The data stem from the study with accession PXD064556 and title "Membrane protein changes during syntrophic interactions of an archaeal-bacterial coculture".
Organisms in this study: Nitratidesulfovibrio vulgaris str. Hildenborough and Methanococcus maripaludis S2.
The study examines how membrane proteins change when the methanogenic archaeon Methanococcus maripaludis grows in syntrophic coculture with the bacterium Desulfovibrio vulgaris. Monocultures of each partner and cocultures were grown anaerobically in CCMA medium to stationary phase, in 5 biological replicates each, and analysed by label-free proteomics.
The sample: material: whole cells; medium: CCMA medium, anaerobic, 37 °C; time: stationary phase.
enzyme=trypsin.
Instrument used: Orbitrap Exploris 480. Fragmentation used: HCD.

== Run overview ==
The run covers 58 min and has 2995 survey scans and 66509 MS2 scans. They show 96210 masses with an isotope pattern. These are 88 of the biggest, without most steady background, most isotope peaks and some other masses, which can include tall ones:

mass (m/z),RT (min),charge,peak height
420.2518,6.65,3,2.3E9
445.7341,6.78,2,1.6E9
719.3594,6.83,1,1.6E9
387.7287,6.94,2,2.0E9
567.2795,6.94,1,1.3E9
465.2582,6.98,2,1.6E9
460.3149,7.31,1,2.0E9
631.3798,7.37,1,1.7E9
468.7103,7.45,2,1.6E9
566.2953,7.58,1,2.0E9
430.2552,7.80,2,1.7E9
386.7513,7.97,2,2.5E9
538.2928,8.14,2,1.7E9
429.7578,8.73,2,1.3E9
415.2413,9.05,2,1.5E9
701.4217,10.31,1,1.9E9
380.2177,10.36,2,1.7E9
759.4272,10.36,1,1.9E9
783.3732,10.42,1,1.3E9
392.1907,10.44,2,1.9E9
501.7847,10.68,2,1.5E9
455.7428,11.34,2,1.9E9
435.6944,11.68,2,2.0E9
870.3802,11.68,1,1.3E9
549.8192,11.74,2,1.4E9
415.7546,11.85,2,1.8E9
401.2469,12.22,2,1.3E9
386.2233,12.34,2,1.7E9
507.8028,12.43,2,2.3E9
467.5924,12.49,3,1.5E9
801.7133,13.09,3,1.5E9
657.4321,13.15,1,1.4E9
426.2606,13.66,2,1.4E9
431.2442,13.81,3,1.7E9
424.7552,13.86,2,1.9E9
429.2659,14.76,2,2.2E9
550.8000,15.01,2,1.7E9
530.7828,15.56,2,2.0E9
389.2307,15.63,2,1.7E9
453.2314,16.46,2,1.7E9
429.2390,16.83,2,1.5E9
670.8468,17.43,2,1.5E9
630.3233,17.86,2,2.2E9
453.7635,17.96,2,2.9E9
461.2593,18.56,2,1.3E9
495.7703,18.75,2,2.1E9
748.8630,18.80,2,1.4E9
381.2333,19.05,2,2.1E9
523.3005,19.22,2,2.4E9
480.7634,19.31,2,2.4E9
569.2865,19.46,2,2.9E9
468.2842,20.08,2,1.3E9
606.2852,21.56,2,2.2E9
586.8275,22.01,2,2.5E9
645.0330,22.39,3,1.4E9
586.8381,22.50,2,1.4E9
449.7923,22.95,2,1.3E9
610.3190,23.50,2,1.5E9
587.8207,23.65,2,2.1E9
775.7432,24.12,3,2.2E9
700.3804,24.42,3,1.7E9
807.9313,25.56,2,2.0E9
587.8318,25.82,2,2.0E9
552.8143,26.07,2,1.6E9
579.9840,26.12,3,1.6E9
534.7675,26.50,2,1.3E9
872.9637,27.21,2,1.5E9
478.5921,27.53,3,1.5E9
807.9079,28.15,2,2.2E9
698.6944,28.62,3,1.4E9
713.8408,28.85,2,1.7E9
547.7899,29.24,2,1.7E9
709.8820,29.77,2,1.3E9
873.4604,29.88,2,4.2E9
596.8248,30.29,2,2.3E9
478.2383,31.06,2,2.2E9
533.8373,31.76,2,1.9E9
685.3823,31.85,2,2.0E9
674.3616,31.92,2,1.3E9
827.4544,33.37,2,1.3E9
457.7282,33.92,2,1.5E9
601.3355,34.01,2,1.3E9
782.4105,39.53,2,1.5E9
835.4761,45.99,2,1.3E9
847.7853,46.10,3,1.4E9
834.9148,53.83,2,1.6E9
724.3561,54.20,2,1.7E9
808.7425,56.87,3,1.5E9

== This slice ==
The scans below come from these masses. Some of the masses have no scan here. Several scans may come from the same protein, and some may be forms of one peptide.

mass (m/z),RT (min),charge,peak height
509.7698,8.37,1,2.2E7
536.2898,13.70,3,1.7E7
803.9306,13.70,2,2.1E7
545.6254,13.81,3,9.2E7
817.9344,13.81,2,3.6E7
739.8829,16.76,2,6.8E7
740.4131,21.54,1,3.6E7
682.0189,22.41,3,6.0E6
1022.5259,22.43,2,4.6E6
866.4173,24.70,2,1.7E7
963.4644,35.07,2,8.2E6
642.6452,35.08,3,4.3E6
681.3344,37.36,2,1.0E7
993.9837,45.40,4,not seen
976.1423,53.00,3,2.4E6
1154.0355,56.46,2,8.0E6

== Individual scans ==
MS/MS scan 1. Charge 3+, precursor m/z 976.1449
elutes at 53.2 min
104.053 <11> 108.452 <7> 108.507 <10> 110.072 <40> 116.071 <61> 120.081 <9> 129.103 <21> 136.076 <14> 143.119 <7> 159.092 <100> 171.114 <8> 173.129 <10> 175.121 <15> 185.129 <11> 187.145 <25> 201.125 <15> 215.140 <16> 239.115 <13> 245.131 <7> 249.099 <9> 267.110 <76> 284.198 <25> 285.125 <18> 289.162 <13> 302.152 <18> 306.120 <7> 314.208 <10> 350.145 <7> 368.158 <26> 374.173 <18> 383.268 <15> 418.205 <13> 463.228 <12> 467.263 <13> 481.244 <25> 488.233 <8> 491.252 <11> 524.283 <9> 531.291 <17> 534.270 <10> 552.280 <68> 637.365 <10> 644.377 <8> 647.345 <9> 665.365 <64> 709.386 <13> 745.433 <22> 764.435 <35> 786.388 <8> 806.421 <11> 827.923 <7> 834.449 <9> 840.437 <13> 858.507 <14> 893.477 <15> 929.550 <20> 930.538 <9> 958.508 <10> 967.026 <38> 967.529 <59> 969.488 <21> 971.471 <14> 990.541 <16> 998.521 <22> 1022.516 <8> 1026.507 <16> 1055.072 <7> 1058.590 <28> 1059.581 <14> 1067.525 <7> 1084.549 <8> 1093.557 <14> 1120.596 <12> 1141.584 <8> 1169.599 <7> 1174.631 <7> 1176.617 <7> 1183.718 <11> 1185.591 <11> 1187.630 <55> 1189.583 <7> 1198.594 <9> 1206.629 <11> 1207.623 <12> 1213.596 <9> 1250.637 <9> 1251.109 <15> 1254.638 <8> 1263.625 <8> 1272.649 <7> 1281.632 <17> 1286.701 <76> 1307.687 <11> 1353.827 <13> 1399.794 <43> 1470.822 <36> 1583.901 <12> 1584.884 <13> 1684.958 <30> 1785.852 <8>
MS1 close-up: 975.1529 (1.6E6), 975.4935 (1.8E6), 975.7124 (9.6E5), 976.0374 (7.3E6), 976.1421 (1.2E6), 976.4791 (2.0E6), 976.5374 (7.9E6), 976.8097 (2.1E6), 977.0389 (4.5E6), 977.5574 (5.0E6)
Best hit: TIYNKWYGPGTPFEMPLAGQIEMWP (90%)
Fragment ions: 104.05 = imm. M; 116.07 = y1; 120.08 = imm. F; 136.08 = imm. Y; 159.09 = imm. W; 187.15 = a2; 215.14 = b2; 302.15 = y2; 806.42 = b6; 969.49 = b7; 998.52 = a8; 1026.51 = b8; 1141.58 = y10; 1263.63 = b11-H2O; 1281.63 = b11; 1785.85 = b15
Probably mixed in: HETLAIVEEALTIIENR (2+), giving 175.12 = y1; 267.11 = b2; 289.16 = y2; 368.16 = b3; 418.21 = y3; 481.24 = b4; 531.29 = y4; 552.28 = b5; 644.38 = y5; 665.37 = b6; 764.44 = b7; 858.51 = y7; 893.48 = b8; 929.55 = y8; 1022.52 = b9; 1058.59 = y9; 1093.56 = b10; 1187.63 = y10; 1286.70 = y11; 1307.69 = b12; 1399.79 = y12; 1470.82 = y13; 1583.90 = y14; 1684.96 = y15

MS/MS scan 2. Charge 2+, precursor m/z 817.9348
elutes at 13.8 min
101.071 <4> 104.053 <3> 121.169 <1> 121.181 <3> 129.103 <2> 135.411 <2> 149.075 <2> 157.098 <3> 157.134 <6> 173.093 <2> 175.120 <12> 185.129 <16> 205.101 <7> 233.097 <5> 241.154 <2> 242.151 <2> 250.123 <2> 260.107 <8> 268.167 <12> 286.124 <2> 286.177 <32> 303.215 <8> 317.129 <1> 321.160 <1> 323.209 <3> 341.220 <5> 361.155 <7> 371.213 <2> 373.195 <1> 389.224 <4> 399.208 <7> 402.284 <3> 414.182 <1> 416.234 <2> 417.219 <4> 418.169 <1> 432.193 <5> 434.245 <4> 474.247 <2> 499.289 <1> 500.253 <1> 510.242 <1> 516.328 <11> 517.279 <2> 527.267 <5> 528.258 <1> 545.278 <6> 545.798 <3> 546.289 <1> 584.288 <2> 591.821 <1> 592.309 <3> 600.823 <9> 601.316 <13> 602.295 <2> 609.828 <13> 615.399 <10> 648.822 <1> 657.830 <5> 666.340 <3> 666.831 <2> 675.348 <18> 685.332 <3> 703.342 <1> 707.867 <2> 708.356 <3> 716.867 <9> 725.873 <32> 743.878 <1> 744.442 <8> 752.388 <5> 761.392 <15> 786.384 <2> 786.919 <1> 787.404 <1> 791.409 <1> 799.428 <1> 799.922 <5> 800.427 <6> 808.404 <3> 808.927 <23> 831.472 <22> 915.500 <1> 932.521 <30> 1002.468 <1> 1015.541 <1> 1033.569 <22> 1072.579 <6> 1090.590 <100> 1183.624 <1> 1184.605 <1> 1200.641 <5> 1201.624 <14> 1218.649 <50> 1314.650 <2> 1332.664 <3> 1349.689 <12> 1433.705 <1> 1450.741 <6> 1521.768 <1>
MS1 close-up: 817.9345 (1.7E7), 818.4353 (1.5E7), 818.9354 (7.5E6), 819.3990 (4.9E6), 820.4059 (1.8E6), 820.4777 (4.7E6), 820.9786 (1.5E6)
Best hit: IATMQGTTSEVNVKR (99%)
Fragment ions: 101.07 = imm. Q; 104.05 = imm. M; 157.13 = a2; 173.09 = internal AT; 175.12 = y1; 185.13 = b2; 205.10 = internal TM-CO; 233.10 = internal TM; 260.11 = internal MQ; 268.17 = b3-H2O; 286.18 = b3; 303.22 = y2; 317.13 = internal MQG; 361.16 = internal TMQ; 389.22 = a4; 399.21 = b4-H2O; 402.28 = y3; 417.22 = b4; 432.19 = internal ATMQ; 516.33 = y4; 517.28 = a5; 527.27 = b5-H2O; 545.28 = b5; 545.80 = y10++; 584.29 = b6-H2O; 600.82 = y11-H2O++; 601.32 = y11-NH3++; 602.30 = b6; 609.83 = y11++; 615.40 = y5; 666.34 = y12-H2O++; 666.83 = y12-NH3++; 675.35 = y12++; 685.33 = b7-H2O; 703.34 = b7; 716.87 = y13-H2O++; 725.87 = y13++; 744.44 = y6; 752.39 = y14-H2O++; 761.39 = y14++; 786.38 = b8-H2O; 808.93 = p-H2O++; 831.47 = y7; 915.50 = y8-NH3; 932.52 = y8; 1002.47 = b10-H2O; 1033.57 = y9; 1072.58 = y10-H2O; 1090.59 = y10; 1200.64 = y11-H2O; 1201.62 = y11-NH3; 1218.65 = y11; 1314.65 = b13-H2O; 1332.66 = b13; 1349.69 = y12; 1433.71 = y13-NH3; 1450.74 = y13; 1521.77 = y14

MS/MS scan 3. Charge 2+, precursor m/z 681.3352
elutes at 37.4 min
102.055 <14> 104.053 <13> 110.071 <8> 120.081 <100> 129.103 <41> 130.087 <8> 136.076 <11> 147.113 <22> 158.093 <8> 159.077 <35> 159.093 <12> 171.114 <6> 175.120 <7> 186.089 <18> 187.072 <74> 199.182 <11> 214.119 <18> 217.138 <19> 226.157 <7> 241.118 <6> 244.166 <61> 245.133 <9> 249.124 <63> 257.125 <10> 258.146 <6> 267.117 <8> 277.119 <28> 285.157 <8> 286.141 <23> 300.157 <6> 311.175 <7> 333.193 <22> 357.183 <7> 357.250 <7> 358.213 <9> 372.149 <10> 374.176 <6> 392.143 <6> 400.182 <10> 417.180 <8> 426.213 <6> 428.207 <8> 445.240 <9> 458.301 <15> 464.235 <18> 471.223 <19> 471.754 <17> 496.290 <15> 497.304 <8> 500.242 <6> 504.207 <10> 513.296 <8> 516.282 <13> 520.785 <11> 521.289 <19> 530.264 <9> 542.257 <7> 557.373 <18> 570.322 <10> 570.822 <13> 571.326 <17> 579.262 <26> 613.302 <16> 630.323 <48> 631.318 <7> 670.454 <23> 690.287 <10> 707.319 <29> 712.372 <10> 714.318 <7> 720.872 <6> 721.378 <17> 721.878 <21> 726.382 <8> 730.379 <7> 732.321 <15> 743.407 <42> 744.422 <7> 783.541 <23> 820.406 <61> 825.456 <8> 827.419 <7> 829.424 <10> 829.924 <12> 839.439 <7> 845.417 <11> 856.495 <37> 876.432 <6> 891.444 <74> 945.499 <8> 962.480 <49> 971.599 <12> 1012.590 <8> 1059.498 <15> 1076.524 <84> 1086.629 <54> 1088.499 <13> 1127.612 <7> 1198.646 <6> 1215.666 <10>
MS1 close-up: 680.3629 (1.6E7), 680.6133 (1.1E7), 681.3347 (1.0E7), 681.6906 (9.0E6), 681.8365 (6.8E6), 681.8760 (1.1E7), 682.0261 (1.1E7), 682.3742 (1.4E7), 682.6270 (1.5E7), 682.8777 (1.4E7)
Best hit: DAVNAALQDMWK (99%)
Fragment ions: 104.05 = imm. M; 129.10 = y1-H2O; 130.09 = y1-NH3; 147.11 = y1; 159.08 = a2; 159.09 = imm. W; 187.07 = b2; 257.13 = internal NAA; 258.15 = a3; 285.16 = internal AVN; 286.14 = b3; 333.19 = y2; 400.18 = b4; 464.24 = y3; 471.22 = b5; 542.26 = b6; 579.26 = y4; 690.29 = y5-NH3; 707.32 = y5; 820.41 = y6; 891.44 = y7; 962.48 = y8; 1059.50 = y9-NH3; 1076.52 = y9
Probably mixed in: MLETAGEIADGVLINASNPK (3+), giving 244.17 = y2; 245.13 = b2; 358.21 = y3; 374.18 = b3; 445.24 = y4; 516.28 = y5; 630.32 = y6; 732.32 = b7; 743.41 = y7; 856.50 = y8; 1088.50 = b11; 1127.61 = y11; 1198.65 = y12

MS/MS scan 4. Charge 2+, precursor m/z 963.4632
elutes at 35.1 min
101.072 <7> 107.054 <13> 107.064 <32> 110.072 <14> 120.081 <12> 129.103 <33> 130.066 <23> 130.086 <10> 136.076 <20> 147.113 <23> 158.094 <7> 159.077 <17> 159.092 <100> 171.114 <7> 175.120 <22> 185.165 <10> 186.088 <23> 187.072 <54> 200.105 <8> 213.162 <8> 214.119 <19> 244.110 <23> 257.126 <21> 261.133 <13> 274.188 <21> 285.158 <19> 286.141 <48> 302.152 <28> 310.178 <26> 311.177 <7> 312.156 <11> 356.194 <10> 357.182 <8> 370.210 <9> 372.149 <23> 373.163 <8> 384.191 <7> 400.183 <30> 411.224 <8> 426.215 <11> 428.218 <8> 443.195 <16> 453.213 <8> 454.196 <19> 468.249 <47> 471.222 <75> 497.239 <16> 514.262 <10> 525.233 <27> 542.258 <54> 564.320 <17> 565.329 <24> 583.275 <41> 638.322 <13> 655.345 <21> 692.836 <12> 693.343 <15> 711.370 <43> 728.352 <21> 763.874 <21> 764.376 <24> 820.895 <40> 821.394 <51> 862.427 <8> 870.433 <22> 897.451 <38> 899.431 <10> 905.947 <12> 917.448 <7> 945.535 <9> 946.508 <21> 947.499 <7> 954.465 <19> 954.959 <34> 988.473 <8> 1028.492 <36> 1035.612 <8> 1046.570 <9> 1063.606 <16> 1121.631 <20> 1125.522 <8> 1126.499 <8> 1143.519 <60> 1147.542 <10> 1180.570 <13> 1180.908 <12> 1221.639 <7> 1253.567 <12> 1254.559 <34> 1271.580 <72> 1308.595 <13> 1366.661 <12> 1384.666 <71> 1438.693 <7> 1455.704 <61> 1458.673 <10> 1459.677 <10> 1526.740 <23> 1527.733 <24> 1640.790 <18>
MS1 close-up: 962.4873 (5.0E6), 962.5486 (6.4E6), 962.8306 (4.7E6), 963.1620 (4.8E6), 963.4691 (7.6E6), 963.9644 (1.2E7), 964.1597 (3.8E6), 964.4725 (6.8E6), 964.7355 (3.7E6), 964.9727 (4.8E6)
Compared with scan 3, this peptide measures about 564.26 Da heavier. Recurring here: that scan's b2, b3, b4, b5, b6 and y1. Moved by the same mass: that scan's y2 to 897.45 (y7 here), y3 to 1028.49 (y8 here), y4 to 1143.52 (y9 here), y5 to 1271.58 (y10 here), y6 to 1384.67 (y11 here).
Best hit: DAVNAALQDMWKDGTYK (99%)
Fragment ions: 101.07 = imm. Q; 129.10 = y1-H2O; 130.09 = y1-NH3; 136.08 = imm. Y; 147.11 = y1; 158.09 = internal NA-CO; 159.08 = a2; 159.09 = imm. W; 171.11 = internal AV; 186.09 = internal NA; 187.07 = b2; 214.12 = internal VN; 257.13 = internal NAA; 285.16 = internal AVN; 286.14 = b3; 310.18 = y2; 356.19 = internal AVNA; 370.21 = internal NAAL; 400.18 = b4; 411.22 = y3; 428.22 = internal ALQD; 453.21 = b5-H2O; 454.20 = b5-NH3; 468.25 = y4; 471.22 = b5; 514.26 = a6; 525.23 = b6-NH3; 542.26 = b6; 583.28 = y5; 638.32 = b7-NH3; 655.35 = b7; 692.84 = y11++; 693.34 = y11++ isotope; 711.37 = y6; 728.35 = y12++; 763.87 = y13++; 764.38 = y13++ isotope; 820.90 = y14++; 821.39 = y14++ isotope; 870.43 = y15++; 897.45 = y7; 905.95 = y16++; 954.47 = p-H2O++; 954.96 = p-H2O++ isotope; 1028.49 = y8; 1126.50 = y9-NH3; 1143.52 = y9; 1253.57 = y10-H2O; 1254.56 = y10-NH3; 1271.58 = y10; 1366.66 = y11-H2O; 1384.67 = y11; 1455.70 = y12; 1458.67 = b13; 1459.68 = b13 isotope; 1526.74 = y13; 1527.73 = y13 isotope; 1640.79 = y14

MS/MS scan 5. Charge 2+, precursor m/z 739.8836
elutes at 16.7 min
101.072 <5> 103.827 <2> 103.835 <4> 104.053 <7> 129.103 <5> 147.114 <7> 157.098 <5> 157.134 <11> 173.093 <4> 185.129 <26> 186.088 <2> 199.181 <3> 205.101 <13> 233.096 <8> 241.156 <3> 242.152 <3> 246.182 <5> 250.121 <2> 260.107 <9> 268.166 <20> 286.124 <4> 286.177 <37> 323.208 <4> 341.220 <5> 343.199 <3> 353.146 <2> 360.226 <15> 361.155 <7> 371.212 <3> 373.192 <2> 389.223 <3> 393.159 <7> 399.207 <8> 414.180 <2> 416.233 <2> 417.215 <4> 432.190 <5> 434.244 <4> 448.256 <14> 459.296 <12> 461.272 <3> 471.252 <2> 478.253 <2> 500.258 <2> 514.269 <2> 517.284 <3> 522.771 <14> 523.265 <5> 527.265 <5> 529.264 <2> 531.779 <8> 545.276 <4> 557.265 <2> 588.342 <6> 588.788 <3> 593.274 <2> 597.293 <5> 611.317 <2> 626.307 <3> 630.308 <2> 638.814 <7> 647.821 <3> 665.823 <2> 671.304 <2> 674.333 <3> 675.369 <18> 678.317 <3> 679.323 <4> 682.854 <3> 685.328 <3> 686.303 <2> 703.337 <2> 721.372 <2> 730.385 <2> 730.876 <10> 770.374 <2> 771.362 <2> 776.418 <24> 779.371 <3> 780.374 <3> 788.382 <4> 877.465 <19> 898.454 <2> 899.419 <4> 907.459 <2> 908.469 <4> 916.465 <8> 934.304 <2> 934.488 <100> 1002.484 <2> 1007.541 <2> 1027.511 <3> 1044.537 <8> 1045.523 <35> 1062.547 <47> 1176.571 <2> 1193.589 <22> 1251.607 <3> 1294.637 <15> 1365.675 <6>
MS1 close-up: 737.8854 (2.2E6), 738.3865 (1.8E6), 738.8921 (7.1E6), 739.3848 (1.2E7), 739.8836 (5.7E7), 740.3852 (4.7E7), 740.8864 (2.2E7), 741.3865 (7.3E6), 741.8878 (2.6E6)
Relative to scan 2, the neutral mass is about 156.10 Da lighter. The peaks in common include that scan's b2, b3, b4 and b5. Shifted by that mass: scan 2's y2 to 147.11 (y1 here), y3 to 246.18 (y2 here), y4 to 360.23 (y3 here), y5 to 459.30 (y4 here), y6 to 588.34 (y5 here).
Best hit: IATMQGTTSEVNVK (99%)
Fragment ions: 101.07 = imm. Q; 104.05 = imm. M; 129.10 = y1-H2O; 147.11 = y1; 157.13 = a2; 173.09 = internal AT; 185.13 = b2; 186.09 = internal QG; 205.10 = internal TM-CO; 233.10 = internal TM; 246.18 = y2; 260.11 = internal MQ; 268.17 = b3-H2O; 286.18 = b3; 343.20 = y3-NH3; 360.23 = y3; 361.16 = internal TMQ; 389.22 = a4; 399.21 = b4-H2O; 417.22 = b4; 432.19 = internal ATMQ; 459.30 = y4; 517.28 = a5; 522.77 = y10-H2O++; 523.27 = y10-NH3++; 527.27 = b5-H2O; 531.78 = y10++; 545.28 = b5; 588.34 = y5; 588.79 = y11-NH3++; 597.29 = y11++; 638.81 = y12-H2O++; 647.82 = y12++; 674.33 = y13-H2O++; 675.37 = y6; 730.88 = p-H2O++; 776.42 = y7; 877.47 = y8; 934.49 = y9; 1044.54 = y10-H2O; 1045.52 = y10-NH3; 1062.55 = y10; 1176.57 = y11-NH3; 1193.59 = y11; 1294.64 = y12; 1365.68 = y13

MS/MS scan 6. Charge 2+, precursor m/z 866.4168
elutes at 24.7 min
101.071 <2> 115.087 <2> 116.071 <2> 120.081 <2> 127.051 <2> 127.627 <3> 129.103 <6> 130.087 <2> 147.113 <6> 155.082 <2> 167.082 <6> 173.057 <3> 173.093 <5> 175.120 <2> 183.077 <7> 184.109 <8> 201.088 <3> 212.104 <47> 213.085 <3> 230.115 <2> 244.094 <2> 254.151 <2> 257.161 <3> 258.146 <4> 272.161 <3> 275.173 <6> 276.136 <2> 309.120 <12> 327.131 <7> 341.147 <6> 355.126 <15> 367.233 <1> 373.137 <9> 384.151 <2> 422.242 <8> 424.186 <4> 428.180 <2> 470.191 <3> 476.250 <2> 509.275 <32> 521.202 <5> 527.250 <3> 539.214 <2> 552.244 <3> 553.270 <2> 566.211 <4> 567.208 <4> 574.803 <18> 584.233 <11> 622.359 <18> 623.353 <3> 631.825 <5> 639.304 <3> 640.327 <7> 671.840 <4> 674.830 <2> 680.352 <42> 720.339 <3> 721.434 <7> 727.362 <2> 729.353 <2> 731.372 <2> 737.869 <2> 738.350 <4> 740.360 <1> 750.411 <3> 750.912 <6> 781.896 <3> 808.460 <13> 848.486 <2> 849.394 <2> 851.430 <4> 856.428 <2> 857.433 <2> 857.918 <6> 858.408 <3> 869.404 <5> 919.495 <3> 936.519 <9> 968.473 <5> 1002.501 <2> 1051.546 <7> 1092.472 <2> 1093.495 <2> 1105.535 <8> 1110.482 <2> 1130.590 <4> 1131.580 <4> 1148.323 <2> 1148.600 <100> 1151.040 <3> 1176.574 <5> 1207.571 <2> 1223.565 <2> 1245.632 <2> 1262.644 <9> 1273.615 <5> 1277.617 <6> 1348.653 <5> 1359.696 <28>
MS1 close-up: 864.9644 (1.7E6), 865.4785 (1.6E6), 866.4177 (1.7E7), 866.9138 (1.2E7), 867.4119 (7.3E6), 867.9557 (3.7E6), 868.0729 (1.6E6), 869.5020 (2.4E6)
Best hit: EAGDPNPDQSVISFQK (99%)
Fragment ions: 101.07 = imm. Q; 120.08 = imm. F; 129.10 = y1-H2O; 130.09 = y1-NH3; 147.11 = y1; 173.06 = internal GD; 173.09 = a2; 183.08 = b2-H2O; 184.11 = internal PN-CO; 201.09 = b2; 212.10 = internal PN; 230.12 = a3; 244.09 = internal DQ; 257.16 = y2-H2O; 258.15 = y2-NH3; 275.17 = y2; 276.14 = internal FQ; 327.13 = internal DPN; 341.15 = internal PDQ; 355.13 = b4-H2O; 373.14 = b4; 384.15 = internal GDPN; 422.24 = y3; 424.19 = internal DPNP; 428.18 = internal PDQS; 470.19 = b5; 476.25 = internal ISFQ; 509.28 = y4; 527.25 = internal PDQSV; 552.24 = internal PNPDQ; 567.21 = b6-NH3; 574.80 = y10++; 584.23 = b6; 622.36 = y5; 631.83 = y11++; 671.84 = y12-NH3++; 680.35 = y12++; 721.43 = y6; 729.35 = y13-NH3++; 737.87 = y13++; 808.46 = y7; 919.50 = y8-NH3; 936.52 = y8; 1051.55 = y9; 1092.47 = b11-H2O; 1110.48 = b11; 1130.59 = y10-H2O; 1131.58 = y10-NH3; 1148.60 = y10; 1223.57 = b12; 1262.64 = y11; 1359.70 = y12
Probably mixed in: GITIATAHVEYETATR (2+), giving 175.12 = y1; 272.16 = b3; 740.36 = y6; 869.40 = y7; 968.47 = y8; 1105.54 = y9; 1176.57 = y10; 1277.62 = y11; 1348.65 = y12

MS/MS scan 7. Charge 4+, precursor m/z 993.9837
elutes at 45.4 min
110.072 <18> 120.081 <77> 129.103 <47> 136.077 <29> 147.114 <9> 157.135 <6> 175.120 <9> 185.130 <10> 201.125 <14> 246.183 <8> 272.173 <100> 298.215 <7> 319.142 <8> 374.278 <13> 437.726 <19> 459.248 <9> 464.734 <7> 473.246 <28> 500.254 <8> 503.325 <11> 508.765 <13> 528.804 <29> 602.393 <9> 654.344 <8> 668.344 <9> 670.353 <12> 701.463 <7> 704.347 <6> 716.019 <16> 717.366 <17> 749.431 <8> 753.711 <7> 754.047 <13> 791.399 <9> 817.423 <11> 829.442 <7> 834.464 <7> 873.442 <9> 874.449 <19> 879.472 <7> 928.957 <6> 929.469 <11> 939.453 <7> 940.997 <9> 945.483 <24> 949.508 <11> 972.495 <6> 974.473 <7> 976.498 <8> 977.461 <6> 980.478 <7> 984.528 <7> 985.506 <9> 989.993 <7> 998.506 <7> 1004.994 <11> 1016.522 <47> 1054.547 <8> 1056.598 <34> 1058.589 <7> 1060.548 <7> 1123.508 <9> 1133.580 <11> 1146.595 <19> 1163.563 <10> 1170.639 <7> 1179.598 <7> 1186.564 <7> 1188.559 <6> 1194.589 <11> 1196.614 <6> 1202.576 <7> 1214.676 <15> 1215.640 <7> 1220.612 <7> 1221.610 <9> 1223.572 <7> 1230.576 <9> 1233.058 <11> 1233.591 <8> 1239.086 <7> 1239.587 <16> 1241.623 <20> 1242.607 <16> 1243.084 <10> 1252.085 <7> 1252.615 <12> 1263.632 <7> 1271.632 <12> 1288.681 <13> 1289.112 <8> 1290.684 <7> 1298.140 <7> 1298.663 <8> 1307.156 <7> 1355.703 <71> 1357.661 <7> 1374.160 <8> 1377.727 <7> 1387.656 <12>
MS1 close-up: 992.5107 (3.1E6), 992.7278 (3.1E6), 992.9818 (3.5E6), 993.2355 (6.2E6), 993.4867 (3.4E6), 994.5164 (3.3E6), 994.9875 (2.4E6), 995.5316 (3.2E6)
Best hit: unidentified

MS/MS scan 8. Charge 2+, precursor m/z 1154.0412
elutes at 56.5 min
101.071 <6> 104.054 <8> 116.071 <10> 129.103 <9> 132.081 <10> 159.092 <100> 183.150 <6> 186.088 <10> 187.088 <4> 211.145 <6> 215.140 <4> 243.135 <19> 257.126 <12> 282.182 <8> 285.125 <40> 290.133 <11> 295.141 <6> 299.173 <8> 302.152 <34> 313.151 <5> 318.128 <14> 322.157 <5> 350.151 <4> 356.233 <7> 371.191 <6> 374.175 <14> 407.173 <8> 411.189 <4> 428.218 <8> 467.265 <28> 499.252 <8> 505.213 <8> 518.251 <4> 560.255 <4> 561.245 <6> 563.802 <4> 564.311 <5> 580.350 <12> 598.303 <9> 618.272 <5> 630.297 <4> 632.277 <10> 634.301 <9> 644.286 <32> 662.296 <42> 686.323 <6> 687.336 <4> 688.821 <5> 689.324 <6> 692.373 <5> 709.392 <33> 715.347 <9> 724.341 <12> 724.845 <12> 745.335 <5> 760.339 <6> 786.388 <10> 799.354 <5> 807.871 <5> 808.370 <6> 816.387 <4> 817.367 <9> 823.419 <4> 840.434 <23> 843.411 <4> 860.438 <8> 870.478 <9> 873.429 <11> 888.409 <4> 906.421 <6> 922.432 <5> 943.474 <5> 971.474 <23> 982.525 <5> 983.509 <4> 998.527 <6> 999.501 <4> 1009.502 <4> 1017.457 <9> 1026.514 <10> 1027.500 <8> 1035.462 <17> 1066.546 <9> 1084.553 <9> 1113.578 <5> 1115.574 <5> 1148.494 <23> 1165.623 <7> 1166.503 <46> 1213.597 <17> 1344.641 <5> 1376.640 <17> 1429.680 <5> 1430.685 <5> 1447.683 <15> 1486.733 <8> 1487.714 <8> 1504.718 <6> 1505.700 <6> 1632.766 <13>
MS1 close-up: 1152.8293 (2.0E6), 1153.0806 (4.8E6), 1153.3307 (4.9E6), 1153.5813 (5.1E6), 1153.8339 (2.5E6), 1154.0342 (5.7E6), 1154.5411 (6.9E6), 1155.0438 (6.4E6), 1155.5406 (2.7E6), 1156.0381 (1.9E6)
Against scan 1, this peptide measures about 619.35 Da lighter. The peaks in common include scan 1's y1 and y2. Moved by the same mass: that scan's b7 to 350.15 (b2 here), b8 to 407.17 (b3 here), b11 to 662.30 (b6 here), b15 to 1166.50 (b10 here).
Best hit: WYGPGTPFEMPLAGQIEMWP (99%)
Fragment ions: 101.07 = imm. Q; 104.05 = imm. M; 116.07 = y1; 159.09 = imm. W; 257.13 = internal AGQ; 282.18 = internal PLA; 299.17 = internal GQI; 302.15 = y2; 313.15 = internal GPGT; 322.16 = a2; 350.15 = b2; 374.18 = internal PFE; 407.17 = b3; 428.22 = internal GQIE; 467.27 = internal PLAGQ; 505.21 = internal PFEM; 560.26 = internal IEMW; 561.25 = b5; 580.35 = internal PLAGQI; 634.30 = a6; 644.29 = b6-H2O; 662.30 = b6; 715.35 = internal PFEMPL; 888.41 = b8-H2O; 906.42 = b8; 1017.46 = b9-H2O; 1026.51 = y9-H2O; 1027.50 = y9-NH3; 1035.46 = b9; 1148.49 = b10-H2O; 1166.50 = b10; 1376.64 = b12; 1429.68 = b13-H2O; 1430.69 = b13-H2O isotope; 1447.68 = b13; 1632.77 = b15

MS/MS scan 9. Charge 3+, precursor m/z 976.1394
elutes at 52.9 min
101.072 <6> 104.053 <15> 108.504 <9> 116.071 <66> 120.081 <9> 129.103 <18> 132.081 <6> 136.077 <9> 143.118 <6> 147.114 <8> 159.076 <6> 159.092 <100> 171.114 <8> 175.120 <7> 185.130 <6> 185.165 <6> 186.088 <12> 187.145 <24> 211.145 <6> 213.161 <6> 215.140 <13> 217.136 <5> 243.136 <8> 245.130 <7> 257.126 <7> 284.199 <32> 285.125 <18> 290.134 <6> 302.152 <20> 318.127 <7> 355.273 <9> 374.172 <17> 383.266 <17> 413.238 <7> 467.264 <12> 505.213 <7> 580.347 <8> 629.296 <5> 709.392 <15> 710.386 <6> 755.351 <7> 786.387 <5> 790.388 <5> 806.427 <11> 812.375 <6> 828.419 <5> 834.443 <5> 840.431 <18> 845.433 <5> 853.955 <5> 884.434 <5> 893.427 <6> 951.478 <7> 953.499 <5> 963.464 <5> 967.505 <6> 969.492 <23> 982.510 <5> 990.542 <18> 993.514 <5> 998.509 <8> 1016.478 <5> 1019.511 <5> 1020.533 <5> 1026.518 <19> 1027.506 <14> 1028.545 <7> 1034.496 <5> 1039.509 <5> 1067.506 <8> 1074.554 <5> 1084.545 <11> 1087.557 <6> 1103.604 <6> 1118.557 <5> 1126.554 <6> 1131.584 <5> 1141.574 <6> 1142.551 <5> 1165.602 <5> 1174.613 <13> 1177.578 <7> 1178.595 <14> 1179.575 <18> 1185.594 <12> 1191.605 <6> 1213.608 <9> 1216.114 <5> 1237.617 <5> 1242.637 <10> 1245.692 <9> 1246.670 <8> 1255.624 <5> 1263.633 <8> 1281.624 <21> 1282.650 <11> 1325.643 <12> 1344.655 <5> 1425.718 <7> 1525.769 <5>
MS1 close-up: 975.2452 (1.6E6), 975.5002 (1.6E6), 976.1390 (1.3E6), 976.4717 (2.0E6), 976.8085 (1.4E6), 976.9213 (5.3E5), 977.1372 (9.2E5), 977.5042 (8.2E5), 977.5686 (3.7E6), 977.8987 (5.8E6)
The same precursor as scan 1 and at about the same time. The peaks in common include scan 1's b2, b6, b7, b8, b11, y1, y2 and y10.
Best hit: TIYNKWYGPGTPFEMPLAGQIEMWP (90%)
Fragment ions: 101.07 = imm. Q; 104.05 = imm. M; 116.07 = y1; 120.08 = imm. F; 136.08 = imm. Y; 159.09 = imm. W; 187.15 = a2; 215.14 = b2; 257.13 = internal AGQ; 302.15 = y2; 374.17 = internal PFE; 467.26 = internal PLAGQ; 505.21 = internal PFEM; 580.35 = internal PLAGQI; 629.30 = internal PGTPFE; 806.43 = b6; 884.43 = b15-H2O++; 893.43 = b15++; 951.48 = b7-H2O; 969.49 = b7; 998.51 = b17++; 1026.52 = b8; 1027.51 = y9-NH3; 1126.55 = b20++; 1141.57 = y10; 1263.63 = b11-H2O; 1281.62 = b11; 1525.77 = b13

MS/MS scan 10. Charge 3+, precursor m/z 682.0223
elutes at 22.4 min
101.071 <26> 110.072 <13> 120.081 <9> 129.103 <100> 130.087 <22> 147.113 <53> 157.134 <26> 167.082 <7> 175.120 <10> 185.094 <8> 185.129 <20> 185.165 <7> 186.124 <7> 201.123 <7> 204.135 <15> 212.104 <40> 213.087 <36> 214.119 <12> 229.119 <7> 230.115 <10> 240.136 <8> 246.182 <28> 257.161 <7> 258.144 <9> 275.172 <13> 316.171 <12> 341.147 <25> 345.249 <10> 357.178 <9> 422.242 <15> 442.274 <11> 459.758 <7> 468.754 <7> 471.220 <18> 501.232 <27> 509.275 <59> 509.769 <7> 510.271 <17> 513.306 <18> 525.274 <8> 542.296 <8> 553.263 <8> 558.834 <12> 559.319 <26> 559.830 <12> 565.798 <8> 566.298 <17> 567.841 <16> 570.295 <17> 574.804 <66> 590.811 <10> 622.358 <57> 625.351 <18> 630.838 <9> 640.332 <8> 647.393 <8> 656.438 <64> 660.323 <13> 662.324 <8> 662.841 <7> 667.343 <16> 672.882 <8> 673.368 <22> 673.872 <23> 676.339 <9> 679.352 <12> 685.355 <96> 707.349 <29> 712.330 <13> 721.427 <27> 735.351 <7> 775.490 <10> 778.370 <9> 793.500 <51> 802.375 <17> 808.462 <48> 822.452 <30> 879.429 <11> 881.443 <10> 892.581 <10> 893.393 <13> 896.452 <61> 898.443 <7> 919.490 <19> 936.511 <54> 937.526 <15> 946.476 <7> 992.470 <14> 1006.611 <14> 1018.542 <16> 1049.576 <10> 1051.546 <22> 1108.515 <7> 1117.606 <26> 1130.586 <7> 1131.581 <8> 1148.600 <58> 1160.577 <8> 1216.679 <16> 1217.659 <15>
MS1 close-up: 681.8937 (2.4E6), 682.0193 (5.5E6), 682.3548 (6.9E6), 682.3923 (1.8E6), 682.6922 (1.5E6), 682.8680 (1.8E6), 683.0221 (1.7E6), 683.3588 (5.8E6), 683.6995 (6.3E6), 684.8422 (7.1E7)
Against scan 6, this peptide measures about 312.23 Da heavier. Shared peaks include that scan's y4, y5, y6, y7, y8, y9, y10 and y10++. Moved by the same mass: scan 6's b2 to 513.31 (b5 here), b4 to 685.36 (b7 here), b6 to 896.45 (b9 here).
Best hit: ALKEAGDPNPDQSVISFQK (99%)
Fragment ions: 101.07 = imm. Q; 120.08 = imm. F; 129.10 = y1-H2O; 130.09 = y1-NH3; 147.11 = y1; 157.13 = a2; 185.09 = internal DP-CO; 185.13 = b2; 201.12 = internal IS; 212.10 = internal PN; 213.09 = internal DP; 257.16 = y2-H2O; 258.14 = y2-NH3; 275.17 = y2; 341.15 = internal PDQ; 422.24 = y3; 459.76 = y8-H2O++; 509.28 = y4; 513.31 = b5; 565.80 = y10-H2O++; 574.80 = y10++; 622.36 = y5; 640.33 = internal PDQSVI; 667.34 = b7-H2O; 676.34 = p-NH3+++; 685.36 = b7; 721.43 = y6; 808.46 = y7; 879.43 = b9-NH3; 896.45 = b9; 919.49 = y8-NH3; 936.51 = y8; 1051.55 = y9; 1130.59 = y10-H2O; 1131.58 = y10-NH3; 1148.60 = y10

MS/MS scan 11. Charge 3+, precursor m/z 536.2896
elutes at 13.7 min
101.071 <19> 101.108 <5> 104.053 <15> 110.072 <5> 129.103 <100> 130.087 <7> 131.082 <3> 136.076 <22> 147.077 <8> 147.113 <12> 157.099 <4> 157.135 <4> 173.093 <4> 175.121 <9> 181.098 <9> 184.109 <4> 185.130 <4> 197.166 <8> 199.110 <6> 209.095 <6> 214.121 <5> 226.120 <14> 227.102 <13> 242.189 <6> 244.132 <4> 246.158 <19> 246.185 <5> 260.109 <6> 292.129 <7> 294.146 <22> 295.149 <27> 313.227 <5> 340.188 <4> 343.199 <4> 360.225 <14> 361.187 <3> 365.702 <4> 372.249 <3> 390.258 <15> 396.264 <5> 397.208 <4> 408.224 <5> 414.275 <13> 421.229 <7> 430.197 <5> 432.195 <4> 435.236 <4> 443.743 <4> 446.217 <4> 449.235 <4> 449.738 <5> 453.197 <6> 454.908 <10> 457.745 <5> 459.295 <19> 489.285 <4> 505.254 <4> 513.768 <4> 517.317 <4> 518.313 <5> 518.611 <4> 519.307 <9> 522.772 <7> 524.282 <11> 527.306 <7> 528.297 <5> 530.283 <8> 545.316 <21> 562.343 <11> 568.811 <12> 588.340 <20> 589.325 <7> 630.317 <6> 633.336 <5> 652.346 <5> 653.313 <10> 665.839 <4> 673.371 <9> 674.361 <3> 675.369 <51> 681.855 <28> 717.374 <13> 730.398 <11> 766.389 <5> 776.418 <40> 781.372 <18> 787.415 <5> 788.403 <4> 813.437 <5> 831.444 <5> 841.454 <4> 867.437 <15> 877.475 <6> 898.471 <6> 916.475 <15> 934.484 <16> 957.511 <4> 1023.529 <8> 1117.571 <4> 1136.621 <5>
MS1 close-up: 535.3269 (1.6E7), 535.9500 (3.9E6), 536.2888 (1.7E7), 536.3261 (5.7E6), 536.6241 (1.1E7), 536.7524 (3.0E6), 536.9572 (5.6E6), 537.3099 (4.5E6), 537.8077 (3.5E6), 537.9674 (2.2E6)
Relative to scan 5, the neutral mass is about 128.09 Da heavier. Shared peaks include scan 5's y2, y3, y4, y5, y6, y7, y8 and y9. Moved by the same mass: scan 5's b2 to 313.23 (b3 here), b3 to 414.28 (b4 here), b4 to 545.32 (b5 here), b5 to 673.37 (b6 here).
Best hit: KIATMQGTTSEVNVK (99%)
Fragment ions: 101.07 = imm. Q; 101.11 = a1; 104.05 = imm. M; 129.10 = y1-H2O; 130.09 = y1-NH3; 147.11 = y1; 242.19 = b2; 246.19 = y2; 313.23 = b3; 343.20 = y3-NH3; 360.23 = y3; 365.70 = b7++; 396.26 = b4-H2O; 414.28 = b4; 430.20 = internal SEVN; 432.20 = internal ATMQ; 457.75 = b9-H2O++; 459.30 = y4; 517.32 = a5; 522.77 = y10-H2O++; 527.31 = b5-H2O; 528.30 = b5-NH3; 530.28 = p-H2O+++; 545.32 = b5; 588.34 = y5; 673.37 = b6; 675.37 = y6; 730.40 = b7; 776.42 = y7; 813.44 = b8-H2O; 831.44 = b8; 877.48 = y8; 916.48 = y9-H2O; 934.48 = y9
Probably mixed in: DKPELGVTNYKDAR (3+), giving 175.12 = y1; 244.13 = b2; 246.16 = y2; 361.19 = y3; 489.29 = y4; 652.35 = y5; 766.39 = y6; 867.44 = y7; 1023.53 = y9; 1136.62 = y10

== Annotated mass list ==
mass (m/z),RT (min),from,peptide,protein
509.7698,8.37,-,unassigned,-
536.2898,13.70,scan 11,KIATMQGTTSEVNVK,"Amino acid ABC transporter, amino acid-binding protein (Q72E27)"
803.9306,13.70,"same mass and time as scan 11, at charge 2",KIATMQGTTSEVNVK,"Amino acid ABC transporter, amino acid-binding protein (Q72E27)"
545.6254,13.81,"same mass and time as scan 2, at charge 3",IATMQGTTSEVNVKR,"Amino acid ABC transporter, amino acid-binding protein (Q72E27)"
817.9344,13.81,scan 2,IATMQGTTSEVNVKR,"Amino acid ABC transporter, amino acid-binding protein (Q72E27)"
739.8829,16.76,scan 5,IATMQGTTSEVNVK,"Amino acid ABC transporter, amino acid-binding protein (Q72E27)"
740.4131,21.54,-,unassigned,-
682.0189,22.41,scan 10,ALKEAGDPNPDQSVISFQK,"Amino acid ABC transporter, amino acid-binding protein (Q72E27)"
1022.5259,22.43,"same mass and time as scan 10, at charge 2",ALKEAGDPNPDQSVISFQK,"Amino acid ABC transporter, amino acid-binding protein (Q72E27)"
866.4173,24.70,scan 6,EAGDPNPDQSVISFQK,"Amino acid ABC transporter, amino acid-binding protein (Q72E27)"
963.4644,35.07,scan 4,DAVNAALQDMWKDGTYK,"Amino acid ABC transporter, amino acid-binding protein (Q72E27)"
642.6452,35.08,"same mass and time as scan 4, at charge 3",DAVNAALQDMWKDGTYK,"Amino acid ABC transporter, amino acid-binding protein (Q72E27)"
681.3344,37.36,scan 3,DAVNAALQDMWK,"Amino acid ABC transporter, amino acid-binding protein (Q72E27)"
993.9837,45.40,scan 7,unassigned,-
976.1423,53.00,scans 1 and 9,TIYNKWYGPGTPFEMPLAGQIEMWP,"Amino acid ABC transporter, amino acid-binding protein (Q72E27)"
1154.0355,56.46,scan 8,WYGPGTPFEMPLAGQIEMWP,"Amino acid ABC transporter, amino acid-binding protein (Q72E27)"

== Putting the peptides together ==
- Scans 1, 2, 3, 4, 5, 6, 8, 9, 10 and 11: 9 peptides of Amino acid ABC transporter, amino acid-binding protein (DVU_0752, Q72E27, Nitratidesulfovibrio vulgaris). These scans cover residues 141-175 and 234-275 of its 275 residues.